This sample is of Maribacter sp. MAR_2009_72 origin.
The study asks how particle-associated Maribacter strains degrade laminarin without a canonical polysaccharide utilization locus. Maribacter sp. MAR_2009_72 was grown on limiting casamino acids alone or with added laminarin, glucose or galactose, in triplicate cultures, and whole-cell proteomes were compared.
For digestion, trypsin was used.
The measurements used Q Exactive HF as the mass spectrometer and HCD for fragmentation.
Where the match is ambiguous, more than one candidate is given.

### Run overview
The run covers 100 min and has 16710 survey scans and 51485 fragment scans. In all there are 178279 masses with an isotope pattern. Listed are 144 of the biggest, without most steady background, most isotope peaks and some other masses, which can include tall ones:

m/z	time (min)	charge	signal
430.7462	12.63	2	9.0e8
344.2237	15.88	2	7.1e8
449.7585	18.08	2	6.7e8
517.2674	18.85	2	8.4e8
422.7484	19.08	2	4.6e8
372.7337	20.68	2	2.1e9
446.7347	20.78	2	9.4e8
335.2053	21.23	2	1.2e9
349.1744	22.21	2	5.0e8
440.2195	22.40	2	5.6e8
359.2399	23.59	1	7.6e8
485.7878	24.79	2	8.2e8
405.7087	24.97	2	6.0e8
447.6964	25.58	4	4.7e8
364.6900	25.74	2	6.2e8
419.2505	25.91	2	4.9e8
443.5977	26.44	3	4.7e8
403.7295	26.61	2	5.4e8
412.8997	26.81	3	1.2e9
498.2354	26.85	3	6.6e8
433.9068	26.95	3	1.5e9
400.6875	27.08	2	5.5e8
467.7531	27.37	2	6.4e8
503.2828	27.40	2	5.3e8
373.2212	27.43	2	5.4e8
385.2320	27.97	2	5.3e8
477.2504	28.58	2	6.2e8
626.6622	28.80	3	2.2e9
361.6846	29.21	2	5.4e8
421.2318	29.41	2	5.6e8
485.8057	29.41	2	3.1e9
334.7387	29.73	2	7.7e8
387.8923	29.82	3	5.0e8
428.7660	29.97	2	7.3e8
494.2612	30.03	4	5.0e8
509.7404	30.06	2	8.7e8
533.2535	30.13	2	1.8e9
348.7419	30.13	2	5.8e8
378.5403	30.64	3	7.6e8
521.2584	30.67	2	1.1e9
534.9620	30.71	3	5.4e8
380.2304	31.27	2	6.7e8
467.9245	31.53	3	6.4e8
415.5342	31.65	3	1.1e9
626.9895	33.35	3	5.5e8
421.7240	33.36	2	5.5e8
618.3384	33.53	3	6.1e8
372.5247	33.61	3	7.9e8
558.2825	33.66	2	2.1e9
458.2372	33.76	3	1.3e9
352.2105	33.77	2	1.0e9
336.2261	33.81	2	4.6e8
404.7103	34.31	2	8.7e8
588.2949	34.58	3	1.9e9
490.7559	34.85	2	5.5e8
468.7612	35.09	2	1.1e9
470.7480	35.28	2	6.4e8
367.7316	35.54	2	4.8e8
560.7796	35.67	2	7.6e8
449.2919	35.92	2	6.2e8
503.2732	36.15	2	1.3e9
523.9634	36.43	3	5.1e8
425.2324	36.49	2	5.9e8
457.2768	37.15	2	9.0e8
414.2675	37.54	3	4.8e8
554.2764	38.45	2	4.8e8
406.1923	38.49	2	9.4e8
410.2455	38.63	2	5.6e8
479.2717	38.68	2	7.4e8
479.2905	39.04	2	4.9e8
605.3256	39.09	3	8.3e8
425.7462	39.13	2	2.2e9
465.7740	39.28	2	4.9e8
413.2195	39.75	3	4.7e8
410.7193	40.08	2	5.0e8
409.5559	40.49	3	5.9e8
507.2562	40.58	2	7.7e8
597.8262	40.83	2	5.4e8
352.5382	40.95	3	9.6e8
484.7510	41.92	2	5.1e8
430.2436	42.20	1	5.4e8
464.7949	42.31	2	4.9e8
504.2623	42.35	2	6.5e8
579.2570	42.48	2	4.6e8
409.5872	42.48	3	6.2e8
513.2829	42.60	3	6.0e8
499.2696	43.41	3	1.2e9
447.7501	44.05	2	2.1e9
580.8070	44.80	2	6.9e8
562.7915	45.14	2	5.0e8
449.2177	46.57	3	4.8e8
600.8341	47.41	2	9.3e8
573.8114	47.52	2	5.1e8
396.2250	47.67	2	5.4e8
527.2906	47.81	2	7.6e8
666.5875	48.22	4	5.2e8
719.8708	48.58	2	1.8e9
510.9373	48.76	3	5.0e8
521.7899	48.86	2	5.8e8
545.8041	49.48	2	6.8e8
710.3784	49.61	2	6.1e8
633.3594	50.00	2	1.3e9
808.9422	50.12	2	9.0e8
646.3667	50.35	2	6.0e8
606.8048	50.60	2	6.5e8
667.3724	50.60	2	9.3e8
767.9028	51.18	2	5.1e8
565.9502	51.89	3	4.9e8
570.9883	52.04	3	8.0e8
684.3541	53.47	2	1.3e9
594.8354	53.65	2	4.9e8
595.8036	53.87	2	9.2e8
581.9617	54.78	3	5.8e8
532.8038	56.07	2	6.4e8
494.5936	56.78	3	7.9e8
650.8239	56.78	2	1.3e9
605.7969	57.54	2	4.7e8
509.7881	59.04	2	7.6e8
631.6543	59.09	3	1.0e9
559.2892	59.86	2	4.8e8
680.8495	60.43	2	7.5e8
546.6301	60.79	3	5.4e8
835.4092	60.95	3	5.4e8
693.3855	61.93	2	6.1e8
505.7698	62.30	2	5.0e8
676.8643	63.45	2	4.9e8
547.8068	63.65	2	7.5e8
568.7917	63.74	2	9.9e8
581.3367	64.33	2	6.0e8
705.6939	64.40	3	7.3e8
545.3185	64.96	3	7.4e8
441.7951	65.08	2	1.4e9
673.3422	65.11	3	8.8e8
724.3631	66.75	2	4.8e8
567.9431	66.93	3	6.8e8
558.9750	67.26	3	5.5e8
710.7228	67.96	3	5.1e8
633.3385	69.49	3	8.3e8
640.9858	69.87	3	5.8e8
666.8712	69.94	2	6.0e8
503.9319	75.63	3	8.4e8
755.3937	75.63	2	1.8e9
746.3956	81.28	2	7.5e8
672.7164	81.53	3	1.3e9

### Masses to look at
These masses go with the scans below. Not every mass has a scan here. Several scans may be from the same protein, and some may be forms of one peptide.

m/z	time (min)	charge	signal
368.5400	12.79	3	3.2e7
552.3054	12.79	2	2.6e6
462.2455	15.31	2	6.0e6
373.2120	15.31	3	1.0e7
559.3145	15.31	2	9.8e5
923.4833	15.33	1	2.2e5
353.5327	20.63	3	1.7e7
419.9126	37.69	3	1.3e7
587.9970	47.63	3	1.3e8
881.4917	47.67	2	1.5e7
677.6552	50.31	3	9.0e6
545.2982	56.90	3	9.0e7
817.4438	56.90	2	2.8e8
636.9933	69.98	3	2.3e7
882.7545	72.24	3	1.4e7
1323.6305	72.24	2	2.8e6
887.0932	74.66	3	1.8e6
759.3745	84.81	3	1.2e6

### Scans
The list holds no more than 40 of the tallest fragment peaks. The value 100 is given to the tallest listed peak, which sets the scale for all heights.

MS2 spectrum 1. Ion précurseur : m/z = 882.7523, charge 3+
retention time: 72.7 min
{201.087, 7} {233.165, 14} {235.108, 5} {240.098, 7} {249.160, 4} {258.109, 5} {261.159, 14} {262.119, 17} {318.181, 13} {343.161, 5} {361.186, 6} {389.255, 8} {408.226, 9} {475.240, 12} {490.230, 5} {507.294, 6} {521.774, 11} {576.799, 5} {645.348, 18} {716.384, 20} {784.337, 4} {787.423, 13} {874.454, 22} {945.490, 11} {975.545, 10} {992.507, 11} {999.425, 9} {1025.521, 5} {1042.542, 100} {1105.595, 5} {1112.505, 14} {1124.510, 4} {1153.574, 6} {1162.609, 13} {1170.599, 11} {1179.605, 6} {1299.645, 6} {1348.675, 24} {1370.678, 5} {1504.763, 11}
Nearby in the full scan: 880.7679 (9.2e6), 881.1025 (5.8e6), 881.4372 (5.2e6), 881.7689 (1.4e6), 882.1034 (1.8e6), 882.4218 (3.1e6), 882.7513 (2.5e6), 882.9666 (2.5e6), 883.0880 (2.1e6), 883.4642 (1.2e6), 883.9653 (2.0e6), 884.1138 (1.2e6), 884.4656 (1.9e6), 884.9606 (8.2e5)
Sequence: FNVEYMSQIYAEQPASAAGIWNR as its M+1 isotope 99%
Fragment annotation:
  201.087 int AE
  235.108 int YA
  240.098 int EQ-H2O
  258.109 int EQ
  262.119 b2
  343.161 int NVE
  361.186 b3
  475.240 y3
  490.230 b4
  521.774 y10^2+
  576.799 y11-H2O^2+
  645.348 y5
  716.384 y6
  784.337 b6
  787.423 y7
  874.454 y8
  945.490 y9
  999.425 b8
  1025.521 y10-NH3
  1042.542 y10
  1112.505 b9
  1153.574 y11-NH3
  1170.599 y11
  1299.645 y12
  1370.678 y13

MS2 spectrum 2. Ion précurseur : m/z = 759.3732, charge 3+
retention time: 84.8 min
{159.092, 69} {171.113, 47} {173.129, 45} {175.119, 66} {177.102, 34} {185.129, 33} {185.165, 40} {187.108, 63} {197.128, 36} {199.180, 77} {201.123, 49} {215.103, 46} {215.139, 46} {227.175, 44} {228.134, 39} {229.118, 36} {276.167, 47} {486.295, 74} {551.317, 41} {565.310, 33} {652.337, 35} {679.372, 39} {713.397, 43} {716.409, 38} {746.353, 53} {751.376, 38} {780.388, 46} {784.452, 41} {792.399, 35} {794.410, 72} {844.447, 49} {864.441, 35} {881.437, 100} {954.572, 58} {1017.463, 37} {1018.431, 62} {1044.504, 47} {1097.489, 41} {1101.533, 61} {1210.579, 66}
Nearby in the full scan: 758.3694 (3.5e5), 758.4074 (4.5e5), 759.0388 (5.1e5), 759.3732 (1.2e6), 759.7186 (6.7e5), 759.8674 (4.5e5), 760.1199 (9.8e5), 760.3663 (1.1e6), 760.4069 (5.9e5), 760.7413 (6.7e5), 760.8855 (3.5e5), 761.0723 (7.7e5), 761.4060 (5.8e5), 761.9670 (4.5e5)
Sequence: AAFFSFNVGLDQWNFDAGLR as its M+1 isotope 55%
Fragment annotation:
  159.092 W immonium
  175.119 y1
  792.399 y7

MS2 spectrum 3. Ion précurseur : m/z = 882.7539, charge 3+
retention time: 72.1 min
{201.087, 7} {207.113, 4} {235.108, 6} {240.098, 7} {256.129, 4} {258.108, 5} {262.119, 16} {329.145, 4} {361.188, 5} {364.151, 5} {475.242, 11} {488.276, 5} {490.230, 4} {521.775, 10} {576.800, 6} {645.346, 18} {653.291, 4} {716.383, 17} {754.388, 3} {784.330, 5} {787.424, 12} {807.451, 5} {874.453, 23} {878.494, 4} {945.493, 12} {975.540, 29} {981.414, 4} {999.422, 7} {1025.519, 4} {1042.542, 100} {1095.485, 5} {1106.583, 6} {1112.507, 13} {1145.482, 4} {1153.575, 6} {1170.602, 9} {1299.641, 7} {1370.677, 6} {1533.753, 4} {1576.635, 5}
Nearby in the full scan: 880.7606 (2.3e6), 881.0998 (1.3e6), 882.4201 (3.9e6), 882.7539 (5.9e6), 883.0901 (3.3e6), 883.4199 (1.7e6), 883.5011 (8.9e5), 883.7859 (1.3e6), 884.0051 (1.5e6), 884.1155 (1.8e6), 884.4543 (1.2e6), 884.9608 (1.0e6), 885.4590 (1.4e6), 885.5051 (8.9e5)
Sequence: FNVEYMSQIYAEQPASAAGIWNR as its M+1 isotope 99%
Fragment annotation:
  201.087 int AE
  207.113 int YA-CO
  235.108 int YA
  240.098 int EQ-H2O
  256.129 int PAS
  258.108 int EQ
  262.119 b2
  329.145 int AEQ
  361.188 b3
  364.151 int YAE
  475.242 y3
  490.230 b4
  521.775 y10^2+
  576.800 y11-H2O^2+
  645.346 y5
  653.291 b5
  716.383 y6
  784.330 b6
  787.424 y7
  874.453 y8
  945.493 y9
  981.414 b8-H2O
  999.422 b8
  1025.519 y10-NH3
  1042.542 y10
  1095.485 b9-NH3
  1112.507 b9
  1153.575 y11-NH3
  1170.602 y11
  1299.641 y12
  1370.677 y13
  1533.753 y14

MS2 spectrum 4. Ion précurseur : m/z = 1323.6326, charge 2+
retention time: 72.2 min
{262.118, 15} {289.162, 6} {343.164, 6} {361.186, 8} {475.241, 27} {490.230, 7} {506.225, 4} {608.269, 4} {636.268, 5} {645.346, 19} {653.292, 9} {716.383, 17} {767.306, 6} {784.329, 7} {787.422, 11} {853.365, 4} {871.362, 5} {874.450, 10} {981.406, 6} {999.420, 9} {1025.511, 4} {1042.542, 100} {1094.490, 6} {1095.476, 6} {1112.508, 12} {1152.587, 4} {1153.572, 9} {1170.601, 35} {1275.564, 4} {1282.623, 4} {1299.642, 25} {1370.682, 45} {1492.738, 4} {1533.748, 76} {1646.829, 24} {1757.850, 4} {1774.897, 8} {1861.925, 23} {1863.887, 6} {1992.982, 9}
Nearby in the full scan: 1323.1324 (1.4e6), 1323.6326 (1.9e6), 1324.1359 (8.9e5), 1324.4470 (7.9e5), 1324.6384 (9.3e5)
Sequence: FNVEYMSQIYAEQPASAAGIWNR as its M+1 isotope 99%
Fragment annotation:
  262.118 b2
  289.162 y2
  343.164 int NVE
  361.186 b3
  475.241 y3
  490.230 b4
  506.225 int NVEY
  636.268 b5-NH3
  645.346 y5
  653.292 b5
  716.383 y6
  767.306 b6-NH3
  784.329 b6
  787.422 y7
  871.362 b7
  874.450 y8
  981.406 b8-H2O
  999.420 b8
  1025.511 y10-NH3
  1042.542 y10
  1094.490 b9-H2O
  1095.476 b9-NH3
  1112.508 b9
  1152.587 y11-H2O
  1153.572 y11-NH3
  1170.601 y11
  1275.564 b10
  1282.623 y12-NH3
  1299.642 y12
  1370.682 y13
  1533.748 y14
  1646.829 y15
  1757.850 y16-NH3
  1774.897 y16
  1861.925 y17

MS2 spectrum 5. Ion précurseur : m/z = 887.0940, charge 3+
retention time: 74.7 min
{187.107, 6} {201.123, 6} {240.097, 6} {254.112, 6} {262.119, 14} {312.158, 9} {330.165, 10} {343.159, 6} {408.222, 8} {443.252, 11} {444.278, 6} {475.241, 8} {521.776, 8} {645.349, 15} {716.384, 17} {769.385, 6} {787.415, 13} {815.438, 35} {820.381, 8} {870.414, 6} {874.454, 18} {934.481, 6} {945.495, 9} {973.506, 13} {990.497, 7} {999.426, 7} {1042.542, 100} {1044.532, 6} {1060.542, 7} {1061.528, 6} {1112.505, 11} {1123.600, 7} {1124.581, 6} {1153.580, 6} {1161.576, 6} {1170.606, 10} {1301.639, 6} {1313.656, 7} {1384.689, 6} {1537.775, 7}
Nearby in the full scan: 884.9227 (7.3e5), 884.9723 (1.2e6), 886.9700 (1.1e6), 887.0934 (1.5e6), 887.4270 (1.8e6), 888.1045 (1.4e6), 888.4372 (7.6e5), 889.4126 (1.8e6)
Sequence: FNVEYMSQIYAE(me)QPASAAGIWNR 90%
Fragment annotation:
  262.119 b2
  343.159 int NVE
  475.241 y3
  521.776 y10^2+
  645.349 y5
  716.384 y6
  787.415 y7
  874.454 y8
  945.495 y9
  999.426 b8
  1042.542 y10
  1112.505 b9
  1153.580 y11-NH3
  1170.606 y11
  1313.656 y12
  1384.689 y13

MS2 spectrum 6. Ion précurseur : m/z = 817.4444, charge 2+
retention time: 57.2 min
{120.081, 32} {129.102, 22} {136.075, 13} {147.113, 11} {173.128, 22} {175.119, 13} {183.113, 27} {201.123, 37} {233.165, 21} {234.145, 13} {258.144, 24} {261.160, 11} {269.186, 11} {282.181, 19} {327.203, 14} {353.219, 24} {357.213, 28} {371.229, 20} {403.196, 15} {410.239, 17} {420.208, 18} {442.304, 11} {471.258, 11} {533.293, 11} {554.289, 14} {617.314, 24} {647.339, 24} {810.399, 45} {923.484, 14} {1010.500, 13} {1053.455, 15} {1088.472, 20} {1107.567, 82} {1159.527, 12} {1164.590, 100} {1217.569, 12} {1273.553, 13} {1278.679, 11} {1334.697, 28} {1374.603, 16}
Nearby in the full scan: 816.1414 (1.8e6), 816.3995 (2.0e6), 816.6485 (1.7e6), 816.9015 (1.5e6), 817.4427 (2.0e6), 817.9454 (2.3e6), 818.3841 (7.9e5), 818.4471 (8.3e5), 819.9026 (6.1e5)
Sequence: VTVGLGPSIYNIDASK 85%; or VTVGLGPSIYNLDASK 15%
Protein: DUF2853 domain-containing protein (SAMN05192540_2597, A0A1H4QJM1, Maribacter dokdonensis)
Fragment annotation under the best match:
  129.102 y1-H2O
  136.075 Y immonium
  147.113 y1
  173.128 a2
  183.113 b2-H2O
  201.123 b2
  234.145 y2
  258.144 int TVG
  282.181 b3-H2O
  327.203 int VGLG
  357.213 b4
  371.229 int TVGL
  420.208 y4
  533.293 y5
  554.289 y10^2+
  647.339 y6
  810.399 y7
  923.484 y8
  1107.567 y10
  1164.590 y11
  1334.697 y13

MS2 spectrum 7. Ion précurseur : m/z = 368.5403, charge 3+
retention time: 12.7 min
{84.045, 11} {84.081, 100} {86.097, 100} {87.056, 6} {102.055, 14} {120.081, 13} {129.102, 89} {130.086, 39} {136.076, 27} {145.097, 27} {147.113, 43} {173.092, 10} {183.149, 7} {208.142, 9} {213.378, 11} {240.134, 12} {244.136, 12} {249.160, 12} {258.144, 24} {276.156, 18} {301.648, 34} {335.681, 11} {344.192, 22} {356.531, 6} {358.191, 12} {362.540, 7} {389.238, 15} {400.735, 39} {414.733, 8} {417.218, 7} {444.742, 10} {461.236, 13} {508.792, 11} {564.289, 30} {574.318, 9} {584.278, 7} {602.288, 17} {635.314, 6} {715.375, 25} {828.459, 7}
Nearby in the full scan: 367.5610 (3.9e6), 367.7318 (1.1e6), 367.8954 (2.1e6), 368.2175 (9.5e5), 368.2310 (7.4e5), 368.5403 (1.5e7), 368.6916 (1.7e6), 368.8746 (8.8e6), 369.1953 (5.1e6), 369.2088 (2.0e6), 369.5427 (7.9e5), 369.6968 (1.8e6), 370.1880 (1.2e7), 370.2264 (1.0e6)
Sequence: SKRDDLIEK 99%
Protein: DUF2853 domain-containing protein (SAMN05192540_2597, A0A1H4QJM1, Maribacter dokdonensis)
Fragment annotation:
  84.045 E-H2O immonium
  84.081 K-NH3 immonium
  86.097 L/I immonium
  102.055 E immonium
  129.102 y1-H2O
  130.086 y1-NH3
  147.113 y1
  244.136 b4^2+
  258.144 y2-H2O
  276.156 y2
  301.648 b5^2+
  358.191 b6^2+
  362.540 precursor-H2O^3+
  389.238 y3
  414.733 b7^2+
  444.742 y7^2+
  508.792 y8^2+
  584.278 b5-H2O
  602.288 b5
  715.375 b6
  828.459 b7

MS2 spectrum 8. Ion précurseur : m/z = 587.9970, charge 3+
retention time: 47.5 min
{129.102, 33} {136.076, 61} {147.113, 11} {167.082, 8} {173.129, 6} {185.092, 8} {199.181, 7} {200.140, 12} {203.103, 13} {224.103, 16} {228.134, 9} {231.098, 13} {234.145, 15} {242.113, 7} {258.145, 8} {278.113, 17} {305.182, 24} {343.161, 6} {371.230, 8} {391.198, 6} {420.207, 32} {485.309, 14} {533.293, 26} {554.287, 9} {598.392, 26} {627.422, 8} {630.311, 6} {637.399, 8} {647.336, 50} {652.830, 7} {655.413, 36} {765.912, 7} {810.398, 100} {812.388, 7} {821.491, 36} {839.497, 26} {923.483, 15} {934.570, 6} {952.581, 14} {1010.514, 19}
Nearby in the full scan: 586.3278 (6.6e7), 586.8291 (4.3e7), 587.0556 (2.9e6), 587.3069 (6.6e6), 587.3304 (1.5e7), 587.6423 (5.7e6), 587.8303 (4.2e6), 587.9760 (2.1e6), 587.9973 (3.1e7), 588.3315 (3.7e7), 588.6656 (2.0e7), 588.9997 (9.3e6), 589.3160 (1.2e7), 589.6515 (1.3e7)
Against scan 6, the neutral mass is about 128.09 Da heavier. Shared peaks include that scan's y1, y2, y4, y5, y6, y7, y8 and y10^2+. Moved by the same mass: scan 6's b4 to 485.309 (b5 here).
Sequence: KVTVGLGPSIYNIDASK 85%; or KVTVGLGPSIYNLDASK 15%
Protein: DUF2853 domain-containing protein (SAMN05192540_2597, A0A1H4QJM1, Maribacter dokdonensis)
Fragment annotation under the best match:
  129.102 y1-H2O
  136.076 Y immonium
  147.113 y1
  167.082 int PS-H2O
  185.092 int PS
  200.140 int NI-CO
  224.103 int GPS-H2O
  228.134 int NI
  234.145 y2
  242.113 int GPS
  258.145 y5-H2O^2+
  278.113 int YN
  305.182 y3
  343.161 int NID
  371.230 int TVGL
  391.198 int IYN
  420.207 y4
  485.309 b5
  533.293 y5
  554.287 y10^2+
  598.392 b6
  627.422 a7
  630.311 y6-NH3
  637.399 b7-H2O
  647.336 y6
  655.413 b7
  810.398 y7
  821.491 b9-H2O
  839.497 b9
  923.483 y8
  934.570 b10-H2O
  952.581 b10
  1010.514 y9

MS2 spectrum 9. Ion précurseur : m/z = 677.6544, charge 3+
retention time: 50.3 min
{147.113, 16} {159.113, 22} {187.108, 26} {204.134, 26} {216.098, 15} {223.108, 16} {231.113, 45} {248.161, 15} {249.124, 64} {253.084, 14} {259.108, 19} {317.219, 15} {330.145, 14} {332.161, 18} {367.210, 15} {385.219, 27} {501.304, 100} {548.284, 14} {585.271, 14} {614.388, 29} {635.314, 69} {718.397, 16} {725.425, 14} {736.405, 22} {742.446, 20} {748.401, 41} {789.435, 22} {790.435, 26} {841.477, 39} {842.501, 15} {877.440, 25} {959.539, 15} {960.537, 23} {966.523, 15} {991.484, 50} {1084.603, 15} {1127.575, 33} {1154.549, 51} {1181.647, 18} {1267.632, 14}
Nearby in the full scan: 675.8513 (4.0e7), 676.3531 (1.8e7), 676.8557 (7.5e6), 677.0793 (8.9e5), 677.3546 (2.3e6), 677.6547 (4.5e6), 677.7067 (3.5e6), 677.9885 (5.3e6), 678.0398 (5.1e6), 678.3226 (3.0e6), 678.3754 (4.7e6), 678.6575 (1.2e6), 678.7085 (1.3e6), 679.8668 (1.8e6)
Sequence: EFATNNSLYNEISYHTK 99%
Fragment annotation:
  147.113 y1
  216.098 int TN
  248.161 y2
  249.124 a2
  259.108 b2-H2O
  330.145 b3-H2O
  367.210 y3-H2O
  385.219 y3
  548.284 y4
  635.314 y5
  748.401 y6
  877.440 y7
  991.484 y8
  1154.549 y9
  1267.632 y10

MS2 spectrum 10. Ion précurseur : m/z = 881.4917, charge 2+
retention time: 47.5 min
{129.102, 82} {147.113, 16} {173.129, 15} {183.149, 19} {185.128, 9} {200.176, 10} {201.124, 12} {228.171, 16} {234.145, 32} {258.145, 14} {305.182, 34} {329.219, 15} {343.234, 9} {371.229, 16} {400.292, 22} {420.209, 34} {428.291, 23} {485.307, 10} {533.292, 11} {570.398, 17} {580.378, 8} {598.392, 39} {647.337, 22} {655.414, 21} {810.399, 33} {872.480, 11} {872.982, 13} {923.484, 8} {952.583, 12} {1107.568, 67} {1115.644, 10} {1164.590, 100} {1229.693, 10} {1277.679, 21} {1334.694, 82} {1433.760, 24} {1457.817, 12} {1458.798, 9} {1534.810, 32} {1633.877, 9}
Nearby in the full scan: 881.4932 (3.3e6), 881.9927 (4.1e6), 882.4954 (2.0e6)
Same neutral mass as scan 8, in a different charge state and at about the same time. Recurring here: scan 8's y1, y2, y3, y4, y5, y6, y7 and y8.
Sequence: KVTVGLGPSIYNIDASK 85%; or KVTVGLGPSIYNLDASK 15%
Protein: DUF2853 domain-containing protein (SAMN05192540_2597, A0A1H4QJM1, Maribacter dokdonensis)
Fragment annotation under the best match:
  129.102 y1-H2O
  147.113 y1
  173.129 int VT-CO
  200.176 a2
  201.124 int VT
  228.171 b2
  234.145 y2
  258.145 int TVG
  305.182 y3
  329.219 b3
  371.229 int TVGL
  400.292 a4
  420.209 y4
  428.291 b4
  485.307 b5
  533.292 y5
  570.398 a6
  580.378 b6-H2O
  598.392 b6
  647.337 y6
  655.414 b7
  810.399 y7
  872.480 precursor-H2O^2+
  872.982 precursor-NH3^2+
  923.484 y8
  952.583 b10
  1107.568 y10
  1115.644 b11
  1164.590 y11
  1229.693 b12
  1277.679 y12
  1334.694 y13
  1433.760 y14
  1534.810 y15
  1633.877 y16

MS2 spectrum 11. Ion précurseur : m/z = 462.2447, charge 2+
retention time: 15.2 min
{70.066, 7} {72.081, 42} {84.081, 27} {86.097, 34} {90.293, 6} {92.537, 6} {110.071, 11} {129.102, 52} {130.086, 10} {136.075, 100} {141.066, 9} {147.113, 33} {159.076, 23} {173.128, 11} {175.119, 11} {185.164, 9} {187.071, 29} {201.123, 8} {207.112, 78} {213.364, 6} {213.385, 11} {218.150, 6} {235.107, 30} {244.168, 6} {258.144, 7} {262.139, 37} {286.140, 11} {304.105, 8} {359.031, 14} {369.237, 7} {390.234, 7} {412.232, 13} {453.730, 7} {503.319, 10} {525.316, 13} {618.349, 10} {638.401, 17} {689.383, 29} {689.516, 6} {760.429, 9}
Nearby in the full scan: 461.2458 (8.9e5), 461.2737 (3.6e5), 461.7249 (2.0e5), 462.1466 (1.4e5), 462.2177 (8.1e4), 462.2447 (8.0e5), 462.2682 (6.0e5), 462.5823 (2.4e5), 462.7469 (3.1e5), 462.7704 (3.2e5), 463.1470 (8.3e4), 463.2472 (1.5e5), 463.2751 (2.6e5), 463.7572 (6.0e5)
Sequence: YAADIKDK 99%
Protein: DUF2853 domain-containing protein (SAMN05192540_2597, A0A1H4QJM1, Maribacter dokdonensis)
Fragment annotation:
  84.081 K-NH3 immonium
  86.097 L/I immonium
  129.102 y1-H2O
  130.086 y1-NH3
  136.075 Y immonium
  147.113 y1
  159.076 int AD-CO
  187.071 int AD
  207.112 a2
  235.107 b2
  262.139 y2
  390.234 y3
  453.730 precursor-NH3^2+
  503.319 y4
  618.349 y5
  689.383 y6
  760.429 y7

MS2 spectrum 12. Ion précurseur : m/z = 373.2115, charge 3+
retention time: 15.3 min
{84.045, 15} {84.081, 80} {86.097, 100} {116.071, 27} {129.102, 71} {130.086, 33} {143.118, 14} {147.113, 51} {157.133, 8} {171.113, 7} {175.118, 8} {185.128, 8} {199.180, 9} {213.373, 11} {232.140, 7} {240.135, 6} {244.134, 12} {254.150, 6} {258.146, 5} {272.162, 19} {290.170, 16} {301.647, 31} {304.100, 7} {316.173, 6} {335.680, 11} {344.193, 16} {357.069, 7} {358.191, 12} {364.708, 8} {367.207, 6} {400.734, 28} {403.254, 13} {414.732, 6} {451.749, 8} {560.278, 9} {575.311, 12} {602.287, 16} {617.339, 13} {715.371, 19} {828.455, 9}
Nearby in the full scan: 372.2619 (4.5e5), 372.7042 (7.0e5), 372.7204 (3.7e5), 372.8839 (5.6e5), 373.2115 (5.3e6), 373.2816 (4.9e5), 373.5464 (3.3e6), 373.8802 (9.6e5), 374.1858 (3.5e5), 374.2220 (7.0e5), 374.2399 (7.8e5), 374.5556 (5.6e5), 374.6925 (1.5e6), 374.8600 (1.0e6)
Against scan 7, this peptide measures about 14.01 Da heavier. Shared peaks include scan 7's b4^2+, b5, b5^2+, b6, b6^2+, b7, b7^2+ and y1. Moved by the same mass, divided by the ion's charge: that scan's y2 to 290.170, y3 to 403.254, y7^2+ to 451.749.
Sequence: SKRDDLIE(me)K 90%
Protein: DUF2853 domain-containing protein (SAMN05192540_2597, A0A1H4QJM1, Maribacter dokdonensis)
Fragment annotation:
  84.081 K-NH3 immonium
  86.097 L/I immonium
  129.102 y1-H2O
  130.086 y1-NH3
  147.113 y1
  244.134 b4^2+
  272.162 y2-H2O
  290.170 y2
  301.647 b5^2+
  358.191 b6^2+
  367.207 precursor-H2O^3+
  403.254 y3
  414.732 b7^2+
  451.749 y7^2+
  602.287 b5
  715.371 b6
  828.455 b7

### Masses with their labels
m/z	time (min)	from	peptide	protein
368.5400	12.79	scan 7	SKRDDLIEK	DUF2853 domain-containing protein (A0A1H4QJM1)
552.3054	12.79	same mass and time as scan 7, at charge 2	SKRDDLIEK	DUF2853 domain-containing protein (A0A1H4QJM1)
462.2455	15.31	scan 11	YAADIKDK	DUF2853 domain-containing protein (A0A1H4QJM1)
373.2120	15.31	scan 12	SKRDDLIE(me)K	DUF2853 domain-containing protein (A0A1H4QJM1)
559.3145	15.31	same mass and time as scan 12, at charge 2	SKRDDLIE(me)K	DUF2853 domain-containing protein (A0A1H4QJM1)
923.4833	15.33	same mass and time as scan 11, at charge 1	YAADIKDK	DUF2853 domain-containing protein (A0A1H4QJM1)
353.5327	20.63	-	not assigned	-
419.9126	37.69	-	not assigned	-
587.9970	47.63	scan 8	KVTVGLGPSIYNIDASK	DUF2853 domain-containing protein (A0A1H4QJM1)
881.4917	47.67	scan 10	KVTVGLGPSIYNIDASK	DUF2853 domain-containing protein (A0A1H4QJM1)
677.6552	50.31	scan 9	EFATNNSLYNEISYHTK	-
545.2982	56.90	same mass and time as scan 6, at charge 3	VTVGLGPSIYNIDASK	DUF2853 domain-containing protein (A0A1H4QJM1)
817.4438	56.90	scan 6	VTVGLGPSIYNIDASK	DUF2853 domain-containing protein (A0A1H4QJM1)
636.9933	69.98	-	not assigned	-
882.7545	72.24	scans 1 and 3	FNVEYMSQIYAEQPASAAGIWNR as its M+1 isotope	-
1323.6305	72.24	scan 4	FNVEYMSQIYAEQPASAAGIWNR as its M+1 isotope	-
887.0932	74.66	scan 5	FNVEYMSQIYAE(me)QPASAAGIWNR	-
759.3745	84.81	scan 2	AAFFSFNVGLDQWNFDAGLR as its M+1 isotope (uncertain)	-

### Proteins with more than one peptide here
- Scans 6, 7, 8, 10, 11 and 12: 4 peptides of DUF2853 domain-containing protein (SAMN05192540_2597, A0A1H4QJM1, Maribacter dokdonensis). These scans cover residues 2-18 and 30-46 of its 114 residues.